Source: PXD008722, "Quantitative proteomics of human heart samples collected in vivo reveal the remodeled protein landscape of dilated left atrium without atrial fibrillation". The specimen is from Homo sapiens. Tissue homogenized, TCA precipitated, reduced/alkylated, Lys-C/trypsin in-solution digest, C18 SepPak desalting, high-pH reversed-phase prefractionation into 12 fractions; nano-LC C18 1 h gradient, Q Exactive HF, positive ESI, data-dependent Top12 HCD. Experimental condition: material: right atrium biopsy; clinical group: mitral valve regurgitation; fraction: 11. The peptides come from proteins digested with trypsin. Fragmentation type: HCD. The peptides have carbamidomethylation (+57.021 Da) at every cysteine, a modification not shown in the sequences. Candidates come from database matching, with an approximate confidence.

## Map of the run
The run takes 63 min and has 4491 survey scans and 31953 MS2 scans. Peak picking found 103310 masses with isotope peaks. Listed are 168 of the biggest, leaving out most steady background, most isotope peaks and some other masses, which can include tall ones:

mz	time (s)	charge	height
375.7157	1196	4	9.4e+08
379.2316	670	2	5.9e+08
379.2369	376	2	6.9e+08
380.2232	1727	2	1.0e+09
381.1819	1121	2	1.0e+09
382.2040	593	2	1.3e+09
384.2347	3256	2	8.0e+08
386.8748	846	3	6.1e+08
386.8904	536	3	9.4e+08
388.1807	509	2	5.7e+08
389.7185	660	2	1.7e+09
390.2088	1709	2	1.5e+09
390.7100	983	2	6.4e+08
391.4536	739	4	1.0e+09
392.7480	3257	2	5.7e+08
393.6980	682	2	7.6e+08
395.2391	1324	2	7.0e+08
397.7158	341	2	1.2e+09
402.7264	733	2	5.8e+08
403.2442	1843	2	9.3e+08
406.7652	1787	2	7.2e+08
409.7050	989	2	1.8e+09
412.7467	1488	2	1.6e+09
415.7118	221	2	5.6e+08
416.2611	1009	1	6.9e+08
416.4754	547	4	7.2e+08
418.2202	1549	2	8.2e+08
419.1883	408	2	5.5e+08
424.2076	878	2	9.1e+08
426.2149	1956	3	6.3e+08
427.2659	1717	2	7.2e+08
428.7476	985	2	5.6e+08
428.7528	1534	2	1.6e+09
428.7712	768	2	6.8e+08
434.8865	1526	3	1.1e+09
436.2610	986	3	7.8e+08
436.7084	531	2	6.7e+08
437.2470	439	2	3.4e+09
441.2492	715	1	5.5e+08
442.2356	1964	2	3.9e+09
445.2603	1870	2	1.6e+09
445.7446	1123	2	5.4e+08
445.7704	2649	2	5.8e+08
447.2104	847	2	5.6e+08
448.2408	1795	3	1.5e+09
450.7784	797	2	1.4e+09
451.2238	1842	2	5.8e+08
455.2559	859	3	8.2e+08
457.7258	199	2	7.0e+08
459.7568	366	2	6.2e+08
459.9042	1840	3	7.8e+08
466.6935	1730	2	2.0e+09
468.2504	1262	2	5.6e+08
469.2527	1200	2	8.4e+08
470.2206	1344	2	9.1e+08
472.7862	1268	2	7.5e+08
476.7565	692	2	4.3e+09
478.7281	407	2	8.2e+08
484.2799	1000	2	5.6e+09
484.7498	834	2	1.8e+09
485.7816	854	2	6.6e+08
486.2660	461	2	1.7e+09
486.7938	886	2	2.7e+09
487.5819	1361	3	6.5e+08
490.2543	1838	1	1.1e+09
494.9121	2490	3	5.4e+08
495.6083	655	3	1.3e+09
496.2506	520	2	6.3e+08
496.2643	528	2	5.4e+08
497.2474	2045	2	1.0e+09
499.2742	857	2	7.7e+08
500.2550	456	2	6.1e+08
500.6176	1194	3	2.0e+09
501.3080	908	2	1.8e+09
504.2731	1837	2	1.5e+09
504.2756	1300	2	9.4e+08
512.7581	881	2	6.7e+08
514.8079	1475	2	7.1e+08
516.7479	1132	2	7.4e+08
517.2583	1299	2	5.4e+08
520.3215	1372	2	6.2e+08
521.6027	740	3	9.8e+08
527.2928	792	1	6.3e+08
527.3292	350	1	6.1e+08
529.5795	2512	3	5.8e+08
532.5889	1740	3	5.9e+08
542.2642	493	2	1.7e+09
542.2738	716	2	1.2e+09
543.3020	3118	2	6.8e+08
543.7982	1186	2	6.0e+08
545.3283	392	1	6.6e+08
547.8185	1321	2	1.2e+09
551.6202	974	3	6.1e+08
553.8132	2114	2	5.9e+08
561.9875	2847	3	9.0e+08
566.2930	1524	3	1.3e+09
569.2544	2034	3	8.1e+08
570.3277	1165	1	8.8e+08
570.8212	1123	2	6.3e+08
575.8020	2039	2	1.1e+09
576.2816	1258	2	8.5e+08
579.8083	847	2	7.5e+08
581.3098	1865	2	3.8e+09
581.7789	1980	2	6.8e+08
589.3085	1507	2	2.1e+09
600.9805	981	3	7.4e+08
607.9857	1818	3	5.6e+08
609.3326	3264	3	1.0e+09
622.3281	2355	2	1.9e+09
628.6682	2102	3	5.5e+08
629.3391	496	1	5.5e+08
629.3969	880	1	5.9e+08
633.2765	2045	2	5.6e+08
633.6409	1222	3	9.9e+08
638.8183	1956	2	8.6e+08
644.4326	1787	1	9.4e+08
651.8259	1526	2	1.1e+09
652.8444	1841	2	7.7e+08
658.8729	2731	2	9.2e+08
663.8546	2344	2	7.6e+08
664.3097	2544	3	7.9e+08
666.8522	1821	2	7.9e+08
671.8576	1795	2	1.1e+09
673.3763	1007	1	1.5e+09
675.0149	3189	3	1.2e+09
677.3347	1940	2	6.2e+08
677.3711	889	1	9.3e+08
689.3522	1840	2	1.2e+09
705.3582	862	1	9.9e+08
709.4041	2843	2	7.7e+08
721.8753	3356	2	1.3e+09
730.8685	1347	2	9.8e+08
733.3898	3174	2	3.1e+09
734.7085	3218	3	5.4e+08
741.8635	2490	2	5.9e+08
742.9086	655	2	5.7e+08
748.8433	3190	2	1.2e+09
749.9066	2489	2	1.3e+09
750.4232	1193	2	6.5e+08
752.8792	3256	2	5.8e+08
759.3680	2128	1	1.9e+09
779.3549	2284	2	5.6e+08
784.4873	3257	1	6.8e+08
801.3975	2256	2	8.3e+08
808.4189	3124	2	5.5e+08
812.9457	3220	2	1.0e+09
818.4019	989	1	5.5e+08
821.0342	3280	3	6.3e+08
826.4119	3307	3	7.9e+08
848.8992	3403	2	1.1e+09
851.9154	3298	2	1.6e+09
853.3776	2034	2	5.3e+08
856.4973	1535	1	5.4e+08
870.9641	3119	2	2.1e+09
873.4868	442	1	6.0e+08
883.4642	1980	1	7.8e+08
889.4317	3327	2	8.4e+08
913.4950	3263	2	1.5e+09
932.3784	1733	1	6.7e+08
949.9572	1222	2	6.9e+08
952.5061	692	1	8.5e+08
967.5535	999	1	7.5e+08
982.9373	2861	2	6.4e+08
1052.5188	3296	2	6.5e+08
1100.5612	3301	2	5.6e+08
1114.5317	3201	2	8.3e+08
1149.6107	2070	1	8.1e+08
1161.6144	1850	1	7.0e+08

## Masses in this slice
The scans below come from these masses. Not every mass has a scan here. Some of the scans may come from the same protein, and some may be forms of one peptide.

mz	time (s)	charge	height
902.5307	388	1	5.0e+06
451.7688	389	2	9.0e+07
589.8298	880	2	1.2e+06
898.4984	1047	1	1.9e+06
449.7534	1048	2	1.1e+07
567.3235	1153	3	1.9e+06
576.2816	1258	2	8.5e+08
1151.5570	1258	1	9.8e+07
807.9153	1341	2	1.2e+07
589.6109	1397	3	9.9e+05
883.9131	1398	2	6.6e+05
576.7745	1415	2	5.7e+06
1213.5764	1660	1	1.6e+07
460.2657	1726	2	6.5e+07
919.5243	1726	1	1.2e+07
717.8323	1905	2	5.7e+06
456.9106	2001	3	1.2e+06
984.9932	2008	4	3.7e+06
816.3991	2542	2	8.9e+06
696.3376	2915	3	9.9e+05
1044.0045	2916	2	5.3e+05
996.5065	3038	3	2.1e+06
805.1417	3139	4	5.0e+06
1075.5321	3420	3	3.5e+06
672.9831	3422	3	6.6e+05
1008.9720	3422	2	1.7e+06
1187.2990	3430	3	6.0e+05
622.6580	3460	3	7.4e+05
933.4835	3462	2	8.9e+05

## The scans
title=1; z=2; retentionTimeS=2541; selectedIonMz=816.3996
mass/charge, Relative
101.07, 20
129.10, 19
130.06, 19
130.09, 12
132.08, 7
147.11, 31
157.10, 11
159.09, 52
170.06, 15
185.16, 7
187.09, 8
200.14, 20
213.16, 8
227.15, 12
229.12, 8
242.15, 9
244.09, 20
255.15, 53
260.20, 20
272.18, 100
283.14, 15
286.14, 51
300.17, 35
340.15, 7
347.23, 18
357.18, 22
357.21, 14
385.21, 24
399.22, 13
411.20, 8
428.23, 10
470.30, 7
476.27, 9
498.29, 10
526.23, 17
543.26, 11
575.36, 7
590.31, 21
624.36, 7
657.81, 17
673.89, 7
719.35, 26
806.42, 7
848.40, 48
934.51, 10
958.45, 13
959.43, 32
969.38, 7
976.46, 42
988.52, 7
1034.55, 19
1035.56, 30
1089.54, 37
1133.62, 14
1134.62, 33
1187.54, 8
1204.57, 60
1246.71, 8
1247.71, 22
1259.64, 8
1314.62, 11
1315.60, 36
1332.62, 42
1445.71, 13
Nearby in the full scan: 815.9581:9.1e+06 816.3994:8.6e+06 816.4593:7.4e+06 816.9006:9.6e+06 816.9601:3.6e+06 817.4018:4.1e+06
Peak labels:
ion	m/z
y1	147.11
y2	260.20
y3	347.23
y4	476.27
y5	590.31
y6	719.35
y7	848.40
y8	976.46
y9	1089.54
y10	1204.57
y11	1332.62
y12	1445.71
b2	300.17
b3	428.23
b4	543.26
y1-H2O	129.10
y1-NH3	130.09
y8-H2O	958.45
y8-NH3	959.43
y10-NH3	1187.54
y11-H2O	1314.62
y11-NH3	1315.60
y11-H2O^2	657.81
b3-NH3	411.20
b4-NH3	526.23
a2	272.18
int(DL)	229.12
int(LQ)	242.15
int(QD)	244.09
int(LQD)	357.18
imm. Q	101.07
imm. W	159.09
Top hit: WLQDLQEENESLK [0.99]

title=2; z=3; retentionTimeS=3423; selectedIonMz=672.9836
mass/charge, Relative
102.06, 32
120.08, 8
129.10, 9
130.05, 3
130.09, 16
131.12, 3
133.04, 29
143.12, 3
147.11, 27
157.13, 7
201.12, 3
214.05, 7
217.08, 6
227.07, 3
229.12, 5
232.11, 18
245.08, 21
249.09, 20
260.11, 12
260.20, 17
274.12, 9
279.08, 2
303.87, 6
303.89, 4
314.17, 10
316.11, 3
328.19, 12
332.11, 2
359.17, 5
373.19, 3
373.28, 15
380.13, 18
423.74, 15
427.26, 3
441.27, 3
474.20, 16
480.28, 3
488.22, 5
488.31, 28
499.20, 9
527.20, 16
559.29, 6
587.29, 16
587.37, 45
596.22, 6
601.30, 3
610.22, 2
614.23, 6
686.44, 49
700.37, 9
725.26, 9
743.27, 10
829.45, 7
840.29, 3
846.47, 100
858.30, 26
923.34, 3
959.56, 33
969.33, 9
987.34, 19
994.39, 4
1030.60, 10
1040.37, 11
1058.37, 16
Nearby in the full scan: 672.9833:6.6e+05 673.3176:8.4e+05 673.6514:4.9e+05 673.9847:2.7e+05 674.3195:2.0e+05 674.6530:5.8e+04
Peak labels:
ion	m/z
y1	147.11
y2	260.20
y3	373.28
y4	488.31
y5	587.37
y6	686.44
y7	846.47
y7^2	423.74
y8	959.56
y8^2	480.28
y9	1030.60
b2	249.09
b3	380.13
b4	527.20
b5	614.23
b6	743.27
b7	858.30
b8	987.34
b9	1058.37
y1-H2O	129.10
y1-NH3	130.09
y7-NH3	829.45
b5-H2O	596.22
b6-H2O	725.26
b7-H2O	840.29
b8-CH4SO	923.34
b8-H2O	969.33
b9-H2O	1040.37
a4	499.20
int(DL-CO)	201.12
int(SE)	217.08
int(ED-H2O)	227.07
int(DL)	229.12
int(CV-CO)	232.11
int(ED)	245.08
int(CV)	260.11
int(LC)	274.12
int(M(ox)M)	279.08
int(EAL)	314.17
int(DEA)	316.11
int(VDL)	328.19
int(SED)	332.11
int(CVV)	359.17
int(LCV)	373.19
int(VVDL)	427.26
int(VDLL)	441.27
int(EALC)	474.20
imm. E	102.06
imm. F	120.08
imm. C(cam)	133.04
Top hit: TM(ox)MFSEDEALCVVDLLK [0.95]

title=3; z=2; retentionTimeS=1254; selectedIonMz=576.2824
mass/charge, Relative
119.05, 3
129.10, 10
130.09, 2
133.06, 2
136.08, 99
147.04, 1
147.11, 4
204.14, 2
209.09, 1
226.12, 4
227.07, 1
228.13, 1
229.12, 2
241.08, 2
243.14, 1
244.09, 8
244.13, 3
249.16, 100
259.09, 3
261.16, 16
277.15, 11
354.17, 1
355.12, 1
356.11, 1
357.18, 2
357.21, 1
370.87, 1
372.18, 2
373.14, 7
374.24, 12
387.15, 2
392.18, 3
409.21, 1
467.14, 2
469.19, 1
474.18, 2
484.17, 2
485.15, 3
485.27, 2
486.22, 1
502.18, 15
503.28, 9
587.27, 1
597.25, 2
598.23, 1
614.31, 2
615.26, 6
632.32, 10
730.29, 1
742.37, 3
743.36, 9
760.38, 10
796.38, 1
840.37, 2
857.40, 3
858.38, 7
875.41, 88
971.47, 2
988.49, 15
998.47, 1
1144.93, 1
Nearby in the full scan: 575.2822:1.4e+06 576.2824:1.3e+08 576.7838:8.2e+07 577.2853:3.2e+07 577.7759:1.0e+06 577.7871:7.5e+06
Peak labels:
ion	m/z
y1	147.11
y2	261.16
y3	374.24
y4	503.28
y5	632.32
y6	760.38
y7	875.41
y8	988.49
b2	277.15
b3	392.18
y1-H2O	129.10
y1-NH3	130.09
y2-H2O	243.14
y2-NH3	244.13
y3-NH3	357.21
y4-H2O	485.27
y5-H2O	614.31
y6-H2O	742.37
y6-NH3	743.36
y7-H2O	857.40
y7-NH3	858.38
y8-NH3	971.47
a2	249.16
int(LN)	228.13
int(ID)	229.12
int(EE-H2O)	241.08
int(DQ)	244.09
int(EE)	259.09
int(EEL-H2O)	354.17
int(DQE-H2O)	355.12
int(IDQ)	357.18
int(EEL)	372.18
int(DQE)	373.14
int(QEE)	387.15
int(IDQE)	486.22
int(DQEE)	502.18
imm. Y	136.08
Top hit: YIDQEELNK [0.99]

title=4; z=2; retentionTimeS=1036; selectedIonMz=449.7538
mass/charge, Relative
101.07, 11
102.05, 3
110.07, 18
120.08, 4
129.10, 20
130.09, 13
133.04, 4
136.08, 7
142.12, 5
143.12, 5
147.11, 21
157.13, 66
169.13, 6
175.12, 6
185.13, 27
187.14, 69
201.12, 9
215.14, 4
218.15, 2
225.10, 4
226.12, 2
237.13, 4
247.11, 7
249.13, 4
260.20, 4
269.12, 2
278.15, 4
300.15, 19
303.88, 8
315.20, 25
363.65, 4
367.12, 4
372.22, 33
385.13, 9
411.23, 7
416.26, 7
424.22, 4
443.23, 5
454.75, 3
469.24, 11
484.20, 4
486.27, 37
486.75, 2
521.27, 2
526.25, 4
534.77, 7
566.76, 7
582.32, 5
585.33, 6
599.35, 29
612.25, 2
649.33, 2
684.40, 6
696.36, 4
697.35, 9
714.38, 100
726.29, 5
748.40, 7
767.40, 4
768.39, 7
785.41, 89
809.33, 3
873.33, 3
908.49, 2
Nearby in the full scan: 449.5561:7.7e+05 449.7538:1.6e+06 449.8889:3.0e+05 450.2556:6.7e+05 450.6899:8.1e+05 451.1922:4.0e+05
Peak labels:
ion	m/z
y1	147.11
y2	218.15
y3	315.20
y4	372.22
y5	486.27
y6	599.35
y7	714.38
y8	785.41
b2	185.13
b3	300.15
y1-H2O	129.10
y1-NH3	130.09
y2-NH3	201.12
y5-NH3	469.24
y6-NH3	582.32
y7-H2O	696.36
y7-NH3	697.35
y8-H2O	767.40
y8-NH3	768.39
a2	157.13
int(GPA)	226.12
int(NGP)	269.12
Top hit: LADINGPAK [0.99]

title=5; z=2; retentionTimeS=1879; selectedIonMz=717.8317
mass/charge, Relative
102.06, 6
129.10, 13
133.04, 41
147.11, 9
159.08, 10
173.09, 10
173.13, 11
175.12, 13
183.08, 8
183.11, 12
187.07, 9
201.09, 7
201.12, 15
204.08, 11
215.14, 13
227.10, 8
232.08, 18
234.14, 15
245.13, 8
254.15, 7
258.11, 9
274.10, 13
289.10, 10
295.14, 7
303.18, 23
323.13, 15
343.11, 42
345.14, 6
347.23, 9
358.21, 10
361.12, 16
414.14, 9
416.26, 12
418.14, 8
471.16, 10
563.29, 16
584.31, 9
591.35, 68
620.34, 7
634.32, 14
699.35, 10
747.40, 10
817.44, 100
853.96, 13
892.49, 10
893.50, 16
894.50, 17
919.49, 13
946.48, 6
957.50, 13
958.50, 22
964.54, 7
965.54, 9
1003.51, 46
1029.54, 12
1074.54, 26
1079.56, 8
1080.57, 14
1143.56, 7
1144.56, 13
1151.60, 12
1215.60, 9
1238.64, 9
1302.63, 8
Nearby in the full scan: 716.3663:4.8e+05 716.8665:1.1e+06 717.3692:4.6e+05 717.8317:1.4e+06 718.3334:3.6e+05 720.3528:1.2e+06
Peak labels:
ion	m/z
y1	147.11
y2	234.14
y3	347.23
y5	591.35
y7	817.44
y8	946.48
y9	1003.51
y10	1074.54
b2	201.09
b3	361.12
y1-H2O	129.10
b2-H2O	183.08
b3-H2O	343.11
b4-H2O	414.14
b5-H2O	471.16
a1	102.06
a2	173.09
int(GE-CO)	159.08
int(LS-CO)	173.13
int(LS-H2O)	183.11
int(GE)	187.07
int(LS)	201.12
int(AC-CO)	204.08
int(EP)	227.10
int(AC)	232.08
int(PF)	245.13
int(AGE)	258.11
int(CAG)	289.10
int(PFL)	358.21
int(CAGE)	418.14
int(PEPFL)	584.31
imm. C(cam)	133.04
Top hit: EACAGEPEPFLSK [0.99]

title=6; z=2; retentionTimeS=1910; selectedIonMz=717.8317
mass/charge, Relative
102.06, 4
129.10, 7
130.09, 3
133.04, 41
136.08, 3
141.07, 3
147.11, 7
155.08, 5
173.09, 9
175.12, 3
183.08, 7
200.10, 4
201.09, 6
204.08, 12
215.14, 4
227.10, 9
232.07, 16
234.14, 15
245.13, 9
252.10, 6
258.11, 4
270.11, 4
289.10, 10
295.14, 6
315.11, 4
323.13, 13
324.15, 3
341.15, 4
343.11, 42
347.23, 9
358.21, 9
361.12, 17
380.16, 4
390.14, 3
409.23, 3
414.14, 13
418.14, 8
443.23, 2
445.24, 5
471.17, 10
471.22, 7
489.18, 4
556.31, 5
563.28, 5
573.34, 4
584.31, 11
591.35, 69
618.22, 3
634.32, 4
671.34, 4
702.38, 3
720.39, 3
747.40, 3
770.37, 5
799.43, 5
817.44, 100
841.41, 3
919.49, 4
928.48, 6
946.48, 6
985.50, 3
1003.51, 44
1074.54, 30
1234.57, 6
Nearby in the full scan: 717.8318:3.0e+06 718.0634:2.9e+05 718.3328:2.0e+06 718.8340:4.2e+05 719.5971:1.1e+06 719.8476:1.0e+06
The same precursor as scan 5. Recurring here: that scan's y1, y2, y3, y5, y7, y8, y9 and y10.
Peak labels:
ion	m/z
y1	147.11
y2	234.14
y3	347.23
y5	591.35
y6	720.39
y7	817.44
y7^2	409.23
y8	946.48
y9	1003.51
y10	1074.54
y11	1234.57
b2	201.09
b3	361.12
b5	489.18
b6	618.22
y1-H2O	129.10
y1-NH3	130.09
y5-H2O	573.34
y6-H2O	702.38
y7-H2O	799.43
y8-H2O	928.48
y9-H2O	985.50
b2-H2O	183.08
b3-H2O	343.11
b4-H2O	414.14
b5-H2O	471.17
a1	102.06
a2	173.09
int(AC-CO)	204.08
int(EP)	227.10
int(AC)	232.07
int(PF)	245.13
int(AGE)	258.11
int(CAG)	289.10
int(PEP)	324.15
int(PFL)	358.21
int(CAGE)	418.14
int(PFLS)	445.24
int(PEPF)	471.22
int(PEPFL)	584.31
int(PEPFLS)	671.34
imm. C(cam)	133.04
Top hit: EACAGEPEPFLSK [0.99]

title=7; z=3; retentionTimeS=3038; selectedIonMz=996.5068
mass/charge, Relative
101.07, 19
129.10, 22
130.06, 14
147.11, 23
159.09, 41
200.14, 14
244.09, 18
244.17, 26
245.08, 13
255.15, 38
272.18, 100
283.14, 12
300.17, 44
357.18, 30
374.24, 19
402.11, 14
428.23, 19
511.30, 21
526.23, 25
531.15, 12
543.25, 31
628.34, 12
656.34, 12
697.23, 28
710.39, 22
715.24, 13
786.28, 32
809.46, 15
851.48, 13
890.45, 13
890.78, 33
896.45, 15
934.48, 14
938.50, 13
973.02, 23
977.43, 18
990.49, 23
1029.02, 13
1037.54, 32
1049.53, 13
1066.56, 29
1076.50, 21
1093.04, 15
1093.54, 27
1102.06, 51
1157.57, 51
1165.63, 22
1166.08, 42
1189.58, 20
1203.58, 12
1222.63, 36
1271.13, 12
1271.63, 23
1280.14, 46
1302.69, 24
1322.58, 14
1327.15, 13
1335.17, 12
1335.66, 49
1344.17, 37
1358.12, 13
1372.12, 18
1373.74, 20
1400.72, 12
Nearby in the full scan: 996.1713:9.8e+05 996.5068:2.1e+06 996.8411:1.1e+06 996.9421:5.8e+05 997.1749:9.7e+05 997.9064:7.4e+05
Peak labels:
ion	m/z
y1	147.11
y3	374.24
y4	511.30
y6	710.39
y7	809.46
y8	938.50
y9	1066.56
y10	1165.63
y11	1302.69
y12	1373.74
y15^2	851.48
y17^2	973.02
y18^2	1037.54
y19^2	1102.06
y20^2	1166.08
y21^2	1222.63
y22^2	1280.14
y23^2	1344.17
y23^3	896.45
y24^2	1400.72
b2	300.17
b3	428.23
b4	543.25
b5	656.34
y1-H2O	129.10
y9-NH3	1049.53
y18-NH3^2	1029.02
y19-NH3^2	1093.54
y20-NH3^2	1157.57
y22-H2O^2	1271.13
y22-NH3^2	1271.63
y23-H2O^2	1335.17
y23-NH3^2	1335.66
b4-NH3	526.23
a2	272.18
a5	628.34
precursor-NH3^3	990.49
int(QD)	244.09
int(LQD)	357.18
imm. Q	101.07
imm. W	159.09
Top hit: WLQDLQEENESLKAHVQEVAQHNLK picked at isotope +1 [0.99]

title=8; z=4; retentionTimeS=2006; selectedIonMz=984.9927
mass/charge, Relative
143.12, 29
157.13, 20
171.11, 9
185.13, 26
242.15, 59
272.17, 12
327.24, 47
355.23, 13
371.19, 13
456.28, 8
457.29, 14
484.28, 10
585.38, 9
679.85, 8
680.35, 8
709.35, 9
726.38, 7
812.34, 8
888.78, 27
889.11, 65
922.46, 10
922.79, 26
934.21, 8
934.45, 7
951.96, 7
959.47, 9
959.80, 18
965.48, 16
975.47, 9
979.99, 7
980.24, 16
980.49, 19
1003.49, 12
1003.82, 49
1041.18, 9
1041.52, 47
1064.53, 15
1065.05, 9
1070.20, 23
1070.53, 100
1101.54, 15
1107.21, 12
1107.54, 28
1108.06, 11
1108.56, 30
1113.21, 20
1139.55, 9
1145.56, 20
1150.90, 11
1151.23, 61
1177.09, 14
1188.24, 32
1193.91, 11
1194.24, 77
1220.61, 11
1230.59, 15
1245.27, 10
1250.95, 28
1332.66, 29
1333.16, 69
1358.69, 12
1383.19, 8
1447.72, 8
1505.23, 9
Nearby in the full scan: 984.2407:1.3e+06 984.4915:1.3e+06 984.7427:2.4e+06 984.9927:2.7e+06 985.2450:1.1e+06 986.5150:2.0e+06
Peak labels:
ion	m/z
y2	272.17
y4	457.29
y5	585.38
y9	1101.54
y10	1230.59
y11	1358.69
y11^2	679.85
y19^2	1108.06
y23^2	1332.66
y23^3	888.78
y24^2	1383.19
y24^3	922.46
y26^3	1003.49
y27^3	1041.18
y28^3	1070.20
y30^3	1150.90
y31^3	1193.91
b2	185.13
b3	242.15
b4	355.23
b5	484.28
b7	726.38
b10	1041.52
b7-NH3	709.35
a2	157.13
a4	327.24
a5	456.28
precursor-NH3^4	979.99
int(EQI)	371.19
y11^2 M+1	680.35
y23^3 M+1	889.11
y24^3 M+1	922.79
precursor-NH3^4 M+1	980.24
precursor-NH3^4 M+2	980.49
y26^3 M+1	1003.82
y28^3 M+1	1070.53
y19^2 M+1	1108.56
y30^3 M+1	1151.23
y31^3 M+1	1194.24
y23^2 M+1	1333.16
Top hit: LAGIENQSLDQTPQSHSSEQIQAIKEEEEEKGKPR picked at isotope +3 [0.95]

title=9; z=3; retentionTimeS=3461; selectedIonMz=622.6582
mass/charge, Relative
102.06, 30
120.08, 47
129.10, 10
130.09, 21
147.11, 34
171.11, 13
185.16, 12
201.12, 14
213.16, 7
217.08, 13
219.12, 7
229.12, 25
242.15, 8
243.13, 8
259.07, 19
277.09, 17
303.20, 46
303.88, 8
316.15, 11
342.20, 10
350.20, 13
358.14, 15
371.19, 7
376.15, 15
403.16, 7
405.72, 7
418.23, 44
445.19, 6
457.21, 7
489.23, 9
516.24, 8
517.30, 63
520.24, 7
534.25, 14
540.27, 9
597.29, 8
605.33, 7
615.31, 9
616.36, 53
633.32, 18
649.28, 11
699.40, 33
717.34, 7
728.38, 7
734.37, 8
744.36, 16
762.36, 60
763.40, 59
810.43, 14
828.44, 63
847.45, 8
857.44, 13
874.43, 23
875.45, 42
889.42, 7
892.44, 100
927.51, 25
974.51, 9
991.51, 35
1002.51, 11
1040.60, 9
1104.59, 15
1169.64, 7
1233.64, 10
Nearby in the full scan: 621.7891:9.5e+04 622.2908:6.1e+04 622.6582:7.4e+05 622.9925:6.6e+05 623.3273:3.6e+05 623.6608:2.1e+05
Peak labels:
ion	m/z
y1	147.11
y3	303.20
y4	418.23
y5	517.30
y6	616.36
y7	763.40
y8	892.44
y9	991.51
y10	1104.59
y11	1233.64
b2	171.11
b5	534.25
b6	633.32
b7	762.36
b8	875.45
b9	974.51
y1-H2O	129.10
y1-NH3	130.09
y7-CH4SO	699.40
y8-CH4SO	828.44
y8-H2O	874.43
y9-CH4SO	927.51
y10-CH4SO	1040.60
y11-CH4SO	1169.64
b5-H2O	516.24
b6-H2O	615.31
b7-H2O	744.36
b8-H2O	857.44
a6	605.33
a7	734.37
a8	847.45
int(LV-CO)	185.16
int(EV-CO)	201.12
int(LV)	213.16
int(SE)	217.08
int(EV)	229.12
int(EL)	243.13
int(Q(deam)M(ox))	277.09
int(SEV)	316.15
int(VEL)	342.20
int(VVDG)	371.19
int(VQ(deam)M(ox))	376.15
int(SEVE)	445.19
int(LVQ(deam)M(ox))	489.23
imm. E	102.06
imm. F	120.08
Top hit: LGFSEVELVQ(deam)M(ox)VVDGVK [0.99]

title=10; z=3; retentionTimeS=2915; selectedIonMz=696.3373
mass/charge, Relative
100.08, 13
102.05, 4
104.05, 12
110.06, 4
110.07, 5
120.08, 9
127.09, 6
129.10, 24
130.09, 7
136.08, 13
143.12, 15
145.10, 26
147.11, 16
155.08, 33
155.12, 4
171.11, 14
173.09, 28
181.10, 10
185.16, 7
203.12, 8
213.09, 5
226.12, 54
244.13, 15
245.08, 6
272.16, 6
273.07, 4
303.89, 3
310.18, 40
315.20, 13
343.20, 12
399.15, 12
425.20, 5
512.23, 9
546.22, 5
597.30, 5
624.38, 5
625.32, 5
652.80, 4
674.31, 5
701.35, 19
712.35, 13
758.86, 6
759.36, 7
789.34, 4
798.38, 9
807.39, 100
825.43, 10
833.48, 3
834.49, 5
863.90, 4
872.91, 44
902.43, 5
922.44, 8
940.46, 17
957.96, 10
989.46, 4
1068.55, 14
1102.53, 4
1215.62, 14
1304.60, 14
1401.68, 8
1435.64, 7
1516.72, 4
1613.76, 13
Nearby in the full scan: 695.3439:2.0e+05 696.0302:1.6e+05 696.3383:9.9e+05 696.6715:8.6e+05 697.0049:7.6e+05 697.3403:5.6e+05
Peak labels:
ion	m/z
y1	147.11
y2	310.18
y3	425.20
y4	512.23
y5	625.32
y6	712.35
y7	825.43
y8	940.46
y9	1068.55
y10	1215.62
y12	1401.68
y12^2	701.35
y13	1516.72
y13^2	758.86
y14	1613.76
y14^2	807.39
y15^2	872.91
y16^2	922.44
y17^2	957.96
b2	173.09
b3	244.13
b4	343.20
y1-H2O	129.10
y1-NH3	130.09
y14-H2O^2	798.38
y15-H2O^2	863.90
b2-H2O	155.08
b3-H2O	226.12
a2	145.10
a4	315.20
int(AV-CO)	143.12
int(AV)	171.11
int(PD)	213.09
int(TAV)	272.16
int(PDGQ(deam))	399.15
int(PDGQ(deam)F)	546.22
int(PDGQ(deam)FK)	674.31
imm. M	104.05
imm. F	120.08
imm. Y	136.08
y13^2 M+1	759.36
Top hit: ATAVMPDGQ(deam)FKDISLSDYK [0.95]

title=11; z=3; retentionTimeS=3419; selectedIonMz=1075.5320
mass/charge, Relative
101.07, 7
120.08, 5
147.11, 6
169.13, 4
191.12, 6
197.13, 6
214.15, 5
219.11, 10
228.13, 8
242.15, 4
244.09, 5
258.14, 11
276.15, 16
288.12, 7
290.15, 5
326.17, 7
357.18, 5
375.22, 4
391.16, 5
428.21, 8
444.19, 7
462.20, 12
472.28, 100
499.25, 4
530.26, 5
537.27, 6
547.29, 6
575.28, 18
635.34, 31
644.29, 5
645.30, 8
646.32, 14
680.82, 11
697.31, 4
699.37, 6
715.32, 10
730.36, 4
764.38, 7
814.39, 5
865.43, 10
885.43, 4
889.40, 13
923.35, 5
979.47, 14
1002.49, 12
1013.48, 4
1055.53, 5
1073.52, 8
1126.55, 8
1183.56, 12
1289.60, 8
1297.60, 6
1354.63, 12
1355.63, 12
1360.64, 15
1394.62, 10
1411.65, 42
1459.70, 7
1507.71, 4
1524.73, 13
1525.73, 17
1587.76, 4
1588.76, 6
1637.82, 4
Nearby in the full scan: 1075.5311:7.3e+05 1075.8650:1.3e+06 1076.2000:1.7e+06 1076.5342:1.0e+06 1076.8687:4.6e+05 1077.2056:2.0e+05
Peak labels:
ion	m/z
y1	147.11
y2	276.15
y3	375.22
y4	472.28
y5	635.34
y6	764.38
y7	865.43
y8	979.47
y9	1126.55
y10	1183.56
y11	1297.60
y12	1354.63
y13	1411.65
y14	1524.73
y15	1637.82
b2	219.11
b3	290.15
b5	462.20
b6	575.28
b7	646.32
b9	889.40
b10	1002.49
b11	1073.52
b13	1289.60
b14	1360.64
b15	1459.70
b16	1587.76
y2-H2O	258.14
y13-NH3	1394.62
y14-NH3	1507.71
b5-H2O	444.19
a2	191.12
a6	547.29
int(PV-CO)	169.13
int(PV)	197.13
int(QL-CO)	214.15
int(VQ)	228.13
int(QL)	242.15
int(N(deam)Q)	244.09
int(ATD)	288.12
int(PVE)	326.17
int(N(deam)QL)	357.18
int(FAGD)	391.16
int(IAN(deam)Q)	428.21
imm. Q	101.07
imm. F	120.08
y12 M+1	1355.63
y14 M+1	1525.73
b16 M+1	1588.76
Top hit: AFAGDIAN(deam)QLATDAVQILGGNGFNTEYPVEK [0.55] or AFAGDIANQ(deam)LATDAVQILGGNGFNTEYPVEK [0.45]
The fragments leave the site open.

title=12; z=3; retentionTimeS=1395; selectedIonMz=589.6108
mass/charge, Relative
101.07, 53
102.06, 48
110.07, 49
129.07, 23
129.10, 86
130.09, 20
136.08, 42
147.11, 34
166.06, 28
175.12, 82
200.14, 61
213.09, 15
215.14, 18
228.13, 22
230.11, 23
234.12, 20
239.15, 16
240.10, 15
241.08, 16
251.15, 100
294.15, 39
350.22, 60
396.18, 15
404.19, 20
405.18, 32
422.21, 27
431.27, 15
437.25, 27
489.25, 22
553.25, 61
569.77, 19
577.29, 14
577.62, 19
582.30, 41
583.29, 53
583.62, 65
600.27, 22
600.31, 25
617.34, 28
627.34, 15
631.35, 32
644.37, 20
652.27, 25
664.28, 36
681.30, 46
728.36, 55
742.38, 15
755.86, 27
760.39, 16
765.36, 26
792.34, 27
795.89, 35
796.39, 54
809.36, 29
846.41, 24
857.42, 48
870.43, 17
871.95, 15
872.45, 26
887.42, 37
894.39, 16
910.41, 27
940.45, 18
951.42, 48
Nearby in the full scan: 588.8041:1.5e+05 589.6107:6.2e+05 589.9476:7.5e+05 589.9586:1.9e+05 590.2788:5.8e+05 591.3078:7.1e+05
Peak labels:
ion	m/z
y1	147.11
y2	294.15
y3	422.21
y4	553.25
y5	681.30
y6	809.36
y7	910.41
b2	251.15
b3	350.22
b4	437.25
b5	600.31
b7	857.42
y1-H2O	129.10
y1-NH3	130.09
y3-H2O	404.19
y4-CH4SO	489.25
y5-NH3	664.28
y6-NH3	792.34
y7-CH4SO	846.41
b5-H2O	582.30
b8-H2O	940.45
imm. Q	101.07
imm. E	102.06
imm. H	110.07
imm. Y	136.08
Top hit: IHVSYQETQQMQM(ox)K [0.99]

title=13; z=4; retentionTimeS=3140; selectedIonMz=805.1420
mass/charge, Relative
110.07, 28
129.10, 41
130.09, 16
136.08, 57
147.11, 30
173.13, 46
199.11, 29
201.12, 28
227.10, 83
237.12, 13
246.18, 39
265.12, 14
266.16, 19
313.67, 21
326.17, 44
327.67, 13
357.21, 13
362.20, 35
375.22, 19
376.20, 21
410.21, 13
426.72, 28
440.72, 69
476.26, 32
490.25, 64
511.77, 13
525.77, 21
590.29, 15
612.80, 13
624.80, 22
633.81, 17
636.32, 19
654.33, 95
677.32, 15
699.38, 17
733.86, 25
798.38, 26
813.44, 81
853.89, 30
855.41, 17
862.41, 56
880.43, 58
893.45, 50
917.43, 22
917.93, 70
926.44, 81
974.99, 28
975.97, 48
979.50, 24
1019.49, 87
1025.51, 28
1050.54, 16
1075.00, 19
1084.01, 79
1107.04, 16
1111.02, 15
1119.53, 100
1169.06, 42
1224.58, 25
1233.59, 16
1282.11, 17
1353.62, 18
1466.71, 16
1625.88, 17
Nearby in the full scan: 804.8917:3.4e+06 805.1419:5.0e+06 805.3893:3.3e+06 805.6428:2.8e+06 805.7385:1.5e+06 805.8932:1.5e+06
Peak labels:
ion	m/z
y1	147.11
y2	246.18
y3	375.22
y4	490.25
y10	1224.58
y10^2	612.80
y11	1353.62
y11^2	677.32
y12	1466.71
y12^2	733.86
y13^2	798.38
y14^2	862.41
y15^2	926.44
y16^2	975.97
y17^2	1019.49
y18^2	1084.01
y19^2	1119.53
y20^2	1169.06
y21^2	1233.59
y22^2	1282.11
b2	266.16
b4	410.21
b6	654.33
b6^2	327.67
b7^2	376.20
b8	880.43
b8^2	440.72
b9	979.50
b10	1050.54
b10^2	525.77
b11^2	590.29
b12^2	633.81
y1-H2O	129.10
y1-NH3	130.09
y3-H2O	357.21
y14-NH3^2	853.89
y15-H2O^2	917.43
y15-NH3^2	917.93
y18-H2O^2	1075.00
y19-NH3^2	1111.02
b6-H2O	636.32
b12-H2O^2	624.80
int(PE-CO)	199.11
int(PE)	227.10
int(PEV)	326.17
imm. H	110.07
imm. Y	136.08
Top hit: HKGSPFPEVAESVQQELESYRAQEDEVK picked at isotope +1 [0.99]

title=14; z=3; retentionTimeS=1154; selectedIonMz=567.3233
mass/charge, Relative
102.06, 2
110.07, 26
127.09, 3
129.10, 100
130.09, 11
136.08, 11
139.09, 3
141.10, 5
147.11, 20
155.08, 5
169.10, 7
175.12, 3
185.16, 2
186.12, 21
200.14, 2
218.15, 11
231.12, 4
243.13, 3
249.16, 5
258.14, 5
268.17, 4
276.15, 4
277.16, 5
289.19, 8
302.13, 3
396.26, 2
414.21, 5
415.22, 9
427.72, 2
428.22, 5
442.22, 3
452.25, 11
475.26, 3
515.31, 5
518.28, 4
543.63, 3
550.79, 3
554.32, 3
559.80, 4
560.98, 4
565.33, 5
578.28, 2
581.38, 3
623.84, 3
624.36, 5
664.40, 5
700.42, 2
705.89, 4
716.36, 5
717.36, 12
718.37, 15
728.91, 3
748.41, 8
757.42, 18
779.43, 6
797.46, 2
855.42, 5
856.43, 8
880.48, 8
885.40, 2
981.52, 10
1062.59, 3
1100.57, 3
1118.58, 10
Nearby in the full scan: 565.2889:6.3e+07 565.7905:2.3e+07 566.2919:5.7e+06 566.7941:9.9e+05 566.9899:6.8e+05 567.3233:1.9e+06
Peak labels:
ion	m/z
y1	147.11
y2	218.15
y3	289.19
y4	452.25
y5	565.33
y6	664.40
y7	779.43
y8	880.48
y9	981.52
y10	1118.58
y10^2	559.80
y11^2	623.84
y13^2	728.91
y14^2	757.42
b2	186.12
b6	581.38
b10^2	518.28
b12^2	624.36
b13^2	705.89
y1-H2O	129.10
y1-NH3	130.09
y2-H2O	200.14
y10-H2O	1100.57
y10-H2O^2	550.79
y14-H2O^2	748.41
b2-NH3	169.10
b7-H2O	700.42
precursor-H2O^3	560.98
int(GP-CO)	127.09
int(GP)	155.08
int(GPL)	268.17
int(KGPL)	396.26
imm. H	110.07
imm. Y	136.08
Top hit: GKGPLKHTTDVIYAAK picked at isotope +1 [0.99]

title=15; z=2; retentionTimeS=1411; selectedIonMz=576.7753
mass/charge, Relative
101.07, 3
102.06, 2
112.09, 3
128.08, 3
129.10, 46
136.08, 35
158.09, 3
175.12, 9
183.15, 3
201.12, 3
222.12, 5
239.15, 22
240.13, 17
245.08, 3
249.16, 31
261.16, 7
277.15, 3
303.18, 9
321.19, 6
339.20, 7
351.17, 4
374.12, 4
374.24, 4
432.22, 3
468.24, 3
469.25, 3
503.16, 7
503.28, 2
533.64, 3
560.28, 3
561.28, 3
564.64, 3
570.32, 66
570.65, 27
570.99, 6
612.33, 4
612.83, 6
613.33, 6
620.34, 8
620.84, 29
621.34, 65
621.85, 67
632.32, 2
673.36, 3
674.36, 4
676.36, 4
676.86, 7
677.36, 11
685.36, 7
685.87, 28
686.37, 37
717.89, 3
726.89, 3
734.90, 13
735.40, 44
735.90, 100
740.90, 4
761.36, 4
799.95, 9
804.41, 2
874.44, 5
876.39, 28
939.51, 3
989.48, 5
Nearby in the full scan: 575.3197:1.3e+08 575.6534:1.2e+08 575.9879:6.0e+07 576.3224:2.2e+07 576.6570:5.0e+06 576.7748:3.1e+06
Relative to scan 3, this peptide measures about 0.99 Da heavier. Shared peaks include scan 3's b2, y2, y3, y4 and y5. Moved by the same mass: that scan's y6 to 761.36, y7 to 876.39, y8 to 989.48.
Peak labels:
ion	m/z
y2	261.16
y3	374.24
y4	503.28
y5	632.32
y6	761.36
y7	876.39
y8	989.48
b2	277.15
y1-H2O	129.10
a2	249.16
imm. E	102.06
imm. Y	136.08
Top hit: YIDQ(deam)EELNK [0.90]

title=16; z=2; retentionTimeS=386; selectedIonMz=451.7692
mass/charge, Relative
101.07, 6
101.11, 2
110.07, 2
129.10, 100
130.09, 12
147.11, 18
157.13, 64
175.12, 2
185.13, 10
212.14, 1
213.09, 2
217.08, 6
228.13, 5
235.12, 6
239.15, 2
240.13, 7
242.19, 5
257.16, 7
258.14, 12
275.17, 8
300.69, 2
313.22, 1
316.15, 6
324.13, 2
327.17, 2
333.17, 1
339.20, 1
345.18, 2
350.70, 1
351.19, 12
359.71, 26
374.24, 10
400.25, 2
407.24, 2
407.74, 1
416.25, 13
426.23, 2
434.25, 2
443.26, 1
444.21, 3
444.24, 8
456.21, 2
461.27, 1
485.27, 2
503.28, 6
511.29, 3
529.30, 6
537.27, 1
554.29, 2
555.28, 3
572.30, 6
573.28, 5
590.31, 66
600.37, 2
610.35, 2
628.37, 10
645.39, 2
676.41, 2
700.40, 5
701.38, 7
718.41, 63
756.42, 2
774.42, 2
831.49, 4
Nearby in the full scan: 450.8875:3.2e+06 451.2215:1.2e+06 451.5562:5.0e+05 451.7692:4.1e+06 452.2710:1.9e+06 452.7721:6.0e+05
Peak labels:
ion	m/z
y1	147.11
y2	275.17
y3	374.24
y4	503.28
y5	590.31
y6	718.41
y6^2	359.71
y7	831.49
y7^2	416.25
b2	185.13
b3	313.22
b4	400.25
b5	529.30
b6	628.37
b7	756.42
y1-H2O	129.10
y1-NH3	130.09
y2-H2O	257.16
y2-NH3	258.14
y4-H2O	485.27
y5-H2O	572.30
y5-NH3	573.28
y6-H2O	700.40
y6-NH3	701.38
y6-H2O^2	350.70
y6-NH3^2	351.19
y7-H2O^2	407.24
y7-NH3^2	407.74
b5-H2O	511.29
b6-H2O	610.35
a2	157.13
a6	600.37
precursor-NH3^2	443.26
int(SE)	217.08
int(VQ)	228.13
int(LK)	242.19
int(SEV)	316.15
int(KSE-H2O)	327.17
int(KSE)	345.18
int(SEVQ)	444.21
int(KSEV)	444.24
imm. Q	101.07
imm. K	101.11
Top hit: ALKSEVQK [0.99]

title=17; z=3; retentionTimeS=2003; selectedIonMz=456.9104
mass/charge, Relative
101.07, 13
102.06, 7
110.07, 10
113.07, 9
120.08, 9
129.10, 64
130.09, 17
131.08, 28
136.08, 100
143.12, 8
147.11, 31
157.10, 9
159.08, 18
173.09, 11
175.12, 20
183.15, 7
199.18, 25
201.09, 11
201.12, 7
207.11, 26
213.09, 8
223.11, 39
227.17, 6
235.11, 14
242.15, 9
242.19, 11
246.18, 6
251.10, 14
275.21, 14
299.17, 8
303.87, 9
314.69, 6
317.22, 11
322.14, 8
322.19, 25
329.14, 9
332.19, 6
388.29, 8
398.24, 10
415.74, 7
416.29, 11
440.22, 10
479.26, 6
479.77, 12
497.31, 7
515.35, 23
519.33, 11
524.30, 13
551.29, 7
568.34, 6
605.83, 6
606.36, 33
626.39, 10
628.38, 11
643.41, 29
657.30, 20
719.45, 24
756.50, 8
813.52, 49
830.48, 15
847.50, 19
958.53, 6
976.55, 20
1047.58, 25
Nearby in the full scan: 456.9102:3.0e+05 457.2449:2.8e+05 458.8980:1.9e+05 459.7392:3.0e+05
Peak labels:
ion	m/z
y1	147.11
y2	275.21
y3	388.29
y4	519.33
y5	606.36
y6	719.45
y7	847.50
y8	976.55
y9	1047.58
y9^2	524.30
y10^2	605.83
b2	159.08
b3	322.14
y1-H2O	129.10
y1-NH3	130.09
y7-NH3	830.48
y7-NH3^2	415.74
y8-H2O	958.53
y8-H2O^2	479.77
a2	131.08
int(AEQ)	329.14
imm. Q	101.07
imm. E	102.06
imm. Y	136.08
Top hit: ASYAEQLSMLKK [0.99]
Likely interfering peptide: VGLQVVAVK, 2+, precursor 456.80. Ions: b2 157.10, y2 246.18, y3 317.22, b4 398.24, y4 416.29, b5 497.31, y5 515.35, y6 643.41, y7 756.50, y8 813.52

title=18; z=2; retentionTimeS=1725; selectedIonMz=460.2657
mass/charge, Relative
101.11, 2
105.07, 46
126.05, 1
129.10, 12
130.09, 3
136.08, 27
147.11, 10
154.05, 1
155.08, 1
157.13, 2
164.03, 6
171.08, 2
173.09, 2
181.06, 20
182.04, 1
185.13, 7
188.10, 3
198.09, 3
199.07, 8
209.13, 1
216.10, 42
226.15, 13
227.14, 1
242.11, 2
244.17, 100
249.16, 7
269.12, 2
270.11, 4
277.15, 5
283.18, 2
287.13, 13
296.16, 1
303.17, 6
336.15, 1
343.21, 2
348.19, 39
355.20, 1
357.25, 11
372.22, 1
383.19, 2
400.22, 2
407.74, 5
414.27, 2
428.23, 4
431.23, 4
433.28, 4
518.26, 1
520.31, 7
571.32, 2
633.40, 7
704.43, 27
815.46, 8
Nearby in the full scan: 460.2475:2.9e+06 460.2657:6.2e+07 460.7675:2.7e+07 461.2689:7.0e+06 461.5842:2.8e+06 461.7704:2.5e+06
Peak labels:
ion	m/z
y1	147.11
y2	244.17
y3	357.25
y4	520.31
y5	633.40
y6	704.43
b2	216.10
b3	287.13
b4	400.22
y1-H2O	129.10
y1-NH3	130.09
y2-H2O	226.15
y2-NH3	227.14
y7-NH3	815.46
b2-H2O	198.09
b2-NH3	199.07
b3-H2O	269.12
b3-NH3	270.11
b4-NH3	383.19
a2	188.10
a4	372.22
int(AL-CO)	157.13
int(AL)	185.13
int(LY-CO)	249.16
int(LY)	277.15
int(ALY)	348.19
imm. K	101.11
imm. Y	136.08
Top hit: SQALYIPK [0.99]

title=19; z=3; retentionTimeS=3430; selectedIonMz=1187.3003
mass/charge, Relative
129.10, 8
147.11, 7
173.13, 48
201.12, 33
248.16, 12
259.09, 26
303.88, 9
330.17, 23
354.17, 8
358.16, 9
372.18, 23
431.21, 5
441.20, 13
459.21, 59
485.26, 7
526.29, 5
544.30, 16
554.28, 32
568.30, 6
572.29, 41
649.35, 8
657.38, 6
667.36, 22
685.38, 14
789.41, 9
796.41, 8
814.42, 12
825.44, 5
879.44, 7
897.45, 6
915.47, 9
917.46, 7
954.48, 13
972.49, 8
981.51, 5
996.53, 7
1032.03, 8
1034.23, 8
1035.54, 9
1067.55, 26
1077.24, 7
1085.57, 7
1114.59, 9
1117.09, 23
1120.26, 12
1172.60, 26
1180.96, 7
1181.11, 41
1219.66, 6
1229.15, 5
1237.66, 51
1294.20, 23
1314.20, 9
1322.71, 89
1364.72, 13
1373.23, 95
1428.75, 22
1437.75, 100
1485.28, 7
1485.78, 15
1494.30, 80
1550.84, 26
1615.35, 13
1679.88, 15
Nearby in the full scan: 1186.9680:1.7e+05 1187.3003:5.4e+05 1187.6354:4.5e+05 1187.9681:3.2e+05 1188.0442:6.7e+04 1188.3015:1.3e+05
Peak labels:
ion	m/z
y1	147.11
y2	248.16
y6	649.35
y8	879.44
y9	1035.54
y11	1219.66
y16^2	917.46
y17^2	981.51
y18^2	1032.03
y19^2	1067.55
y20^2	1117.09
y21^2	1181.11
y22^2	1237.66
y23^2	1294.20
y24^2	1322.71
y25^2	1373.23
y26^2	1437.75
y27^2	1494.30
y28^2	1550.84
y29^2	1615.35
y29^3	1077.24
y30^2	1679.88
y30^3	1120.26
b2	201.12
b3	330.17
b4	459.21
b5	572.29
b6	685.38
b7	814.42
b8	915.47
b9	972.49
b10	1085.57
y1-H2O	129.10
y21-NH3^2	1172.60
y22-NH3^2	1229.15
y24-NH3^2	1314.20
y25-NH3^2	1364.72
y26-H2O^2	1428.75
y27-NH3^2	1485.78
b4-H2O	441.20
b5-H2O	554.28
b7-H2O	796.41
b8-H2O	897.45
b9-H2O	954.48
a2	173.13
a4	431.21
a5	544.30
a6	657.38
precursor-H2O^3	1180.96
int(EE)	259.09
int(EEL-H2O)	354.17
int(VEE)	358.16
int(EEL)	372.18
int(EELL)	485.26
Top hit: TVEELLETGLIQVATKEEELNAIRTENSSLTK picked at isotope +1 [0.99]

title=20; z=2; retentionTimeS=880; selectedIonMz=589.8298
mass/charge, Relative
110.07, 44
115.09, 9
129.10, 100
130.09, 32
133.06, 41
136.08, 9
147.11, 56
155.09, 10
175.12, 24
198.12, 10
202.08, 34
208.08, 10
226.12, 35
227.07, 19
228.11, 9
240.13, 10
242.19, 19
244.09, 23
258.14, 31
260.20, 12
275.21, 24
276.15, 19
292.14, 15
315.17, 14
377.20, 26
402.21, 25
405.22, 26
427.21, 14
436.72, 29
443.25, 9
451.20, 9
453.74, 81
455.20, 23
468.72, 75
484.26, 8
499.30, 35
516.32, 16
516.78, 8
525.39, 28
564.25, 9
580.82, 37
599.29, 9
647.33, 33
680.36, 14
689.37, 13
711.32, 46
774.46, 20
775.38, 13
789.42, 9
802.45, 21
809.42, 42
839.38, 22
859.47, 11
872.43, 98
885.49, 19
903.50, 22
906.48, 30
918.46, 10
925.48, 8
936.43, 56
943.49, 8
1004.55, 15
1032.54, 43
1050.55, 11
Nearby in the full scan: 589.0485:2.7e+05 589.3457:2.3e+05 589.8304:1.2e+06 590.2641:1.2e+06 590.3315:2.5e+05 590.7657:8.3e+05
Peak labels:
ion	m/z
y1	147.11
y2	276.15
y3	377.20
y5	680.36
b4	499.30
b5	689.37
b6	802.45
b7	903.50
b8	1032.54
b8^2	516.78
y1-H2O	129.10
y1-NH3	130.09
y2-H2O	258.14
y8-H2O	1004.55
b7-H2O	885.49
b7-H2O^2	443.25
a6	774.46
precursor-H2O^2	580.82
Top hit: RKVDW(kyn)LTEK [0.90]

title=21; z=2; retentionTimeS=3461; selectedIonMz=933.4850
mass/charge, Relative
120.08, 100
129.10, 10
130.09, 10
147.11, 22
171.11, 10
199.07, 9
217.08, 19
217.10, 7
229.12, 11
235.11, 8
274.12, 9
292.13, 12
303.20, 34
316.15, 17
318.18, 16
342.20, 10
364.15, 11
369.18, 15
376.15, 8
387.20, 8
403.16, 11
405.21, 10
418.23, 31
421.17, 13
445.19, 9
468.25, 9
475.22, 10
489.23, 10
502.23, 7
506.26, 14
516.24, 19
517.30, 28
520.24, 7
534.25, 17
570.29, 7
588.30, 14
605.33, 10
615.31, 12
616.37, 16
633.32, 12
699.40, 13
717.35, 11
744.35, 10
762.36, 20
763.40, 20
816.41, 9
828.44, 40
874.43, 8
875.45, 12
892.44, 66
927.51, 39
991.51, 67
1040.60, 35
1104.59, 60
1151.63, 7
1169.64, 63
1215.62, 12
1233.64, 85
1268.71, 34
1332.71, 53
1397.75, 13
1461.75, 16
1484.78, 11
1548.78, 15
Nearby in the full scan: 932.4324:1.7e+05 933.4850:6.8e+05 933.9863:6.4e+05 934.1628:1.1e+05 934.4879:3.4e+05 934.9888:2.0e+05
Same neutral mass as scan 9, in a different charge state and at about the same time. Recurring here: that scan's y4, y5, y6, y7, y8, y9, y10 and y11.
Peak labels:
ion	m/z
y1	147.11
y3	303.20
y4	418.23
y5	517.30
y6	616.37
y7	763.40
y8	892.44
y9	991.51
y10	1104.59
y11	1233.64
y12	1332.71
y13	1461.75
y14	1548.78
b2	171.11
b3	318.18
b4	405.21
b5	534.25
b6	633.32
b7	762.36
b8	875.45
y1-H2O	129.10
y1-NH3	130.09
y7-CH4SO	699.40
y8-CH4SO	828.44
y8-H2O	874.43
y9-CH4SO	927.51
y10-CH4SO	1040.60
y11-CH4SO	1169.64
y11-H2O	1215.62
y12-CH4SO	1268.71
y13-CH4SO	1397.75
y14-CH4SO	1484.78
b4-H2O	387.20
b5-H2O	516.24
b6-H2O	615.31
b7-H2O	744.35
a5	506.26
a6	605.33
int(SE-H2O)	199.07
int(SE)	217.08
int(FS-H2O)	217.10
int(EV)	229.12
int(FS)	235.11
int(GFS-H2O)	274.12
int(GFS)	292.13
int(SEV)	316.15
int(VEL)	342.20
int(FSE)	364.15
int(VQ(deam)M(ox))	376.15
int(GFSE)	421.17
int(SEVE)	445.19
int(VQ(deam)M(ox)V)	475.22
int(LVQ(deam)M(ox))	489.23
imm. F	120.08
Top hit: LGFSEVELVQ(deam)M(ox)VVDGVK [0.99]

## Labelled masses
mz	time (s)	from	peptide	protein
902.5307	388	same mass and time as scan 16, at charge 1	ALKSEVQK	KTN1
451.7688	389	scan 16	ALKSEVQK	KTN1
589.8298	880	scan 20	RKVDW(kyn)LTEK	EIF4A1 (or a close relative)
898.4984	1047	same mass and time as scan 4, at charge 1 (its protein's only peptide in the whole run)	LADINGPAK	PDE3A (or a close relative) (rests on one peptide)
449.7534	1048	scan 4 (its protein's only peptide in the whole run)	LADINGPAK	PDE3A (or a close relative) (rests on one peptide)
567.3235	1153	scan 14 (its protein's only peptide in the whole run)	GKGPLKHTTDVIYAAK picked at isotope +1	CTNNA3 (rests on one peptide)
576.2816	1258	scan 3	YIDQEELNK	HSP90AA1 (or a close relative)
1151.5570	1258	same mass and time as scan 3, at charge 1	YIDQEELNK	HSP90AA1 (or a close relative)
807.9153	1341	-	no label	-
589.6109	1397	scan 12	IHVSYQETQQMQM(ox)K	KTN1
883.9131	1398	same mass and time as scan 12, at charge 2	IHVSYQETQQMQM(ox)K	KTN1
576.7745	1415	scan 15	YIDQ(deam)EELNK	HSP90AA1 (or a close relative)
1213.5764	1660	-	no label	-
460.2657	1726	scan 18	SQALYIPK	SPHKAP
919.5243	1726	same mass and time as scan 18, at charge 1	SQALYIPK	SPHKAP
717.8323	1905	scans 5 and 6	EACAGEPEPFLSK	SPHKAP
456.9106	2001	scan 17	ASYAEQLSMLKK	NUMA1
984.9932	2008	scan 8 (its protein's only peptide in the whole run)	LAGIENQSLDQTPQSHSSEQIQAIKEEEEEKGKPR picked at isotope +3	PDE3A (rests on one peptide)
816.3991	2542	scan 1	WLQDLQEENESLK	KTN1
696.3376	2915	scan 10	ATAVMPDGQ(deam)FKDISLSDYK	PRDX1
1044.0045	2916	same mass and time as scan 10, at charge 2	ATAVMPDGQ(deam)FKDISLSDYK	PRDX1
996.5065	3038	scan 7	WLQDLQEENESLKAHVQEVAQHNLK picked at isotope +1	KTN1
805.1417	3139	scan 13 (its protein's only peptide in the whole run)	HKGSPFPEVAESVQQELESYRAQEDEVK picked at isotope +1	SCFD1 (rests on one peptide)
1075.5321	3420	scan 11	AFAGDIAN(deam)QLATDAVQILGGNGFNTEYPVEK (site uncertain)	ACADM
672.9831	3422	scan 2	TM(ox)MFSEDEALCVVDLLK	KTN1
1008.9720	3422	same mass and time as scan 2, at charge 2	TM(ox)MFSEDEALCVVDLLK	KTN1
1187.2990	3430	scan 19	TVEELLETGLIQVATKEEELNAIRTENSSLTK picked at isotope +1	KTN1
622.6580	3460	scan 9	LGFSEVELVQ(deam)M(ox)VVDGVK	CKB
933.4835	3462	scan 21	LGFSEVELVQ(deam)M(ox)VVDGVK	CKB

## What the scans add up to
- Scans 1, 2, 7, 12, 16 and 19: 6 peptides of Kinectin (KTN1, Q86UP2). These scans cover residues 293-309, 394-407, 709-716, 746-777 and 896-920 of its 1357 residues.
- Scans 4 and 8: 2 peptides of cGMP-inhibited 3',5'-cyclic phosphodiesterase 3A (PDE3A, Q14432). These scans cover residues 948-956 and 1096-1130 of its 1141 residues. 1 of the peptides could also come from a close relative.
- Scans 5, 6 and 18: 2 peptides of A-kinase anchor protein SPHKAP (SPHKAP, Q2M3C7). These scans cover residues 335-342 and 1437-1449 of its 1700 residues.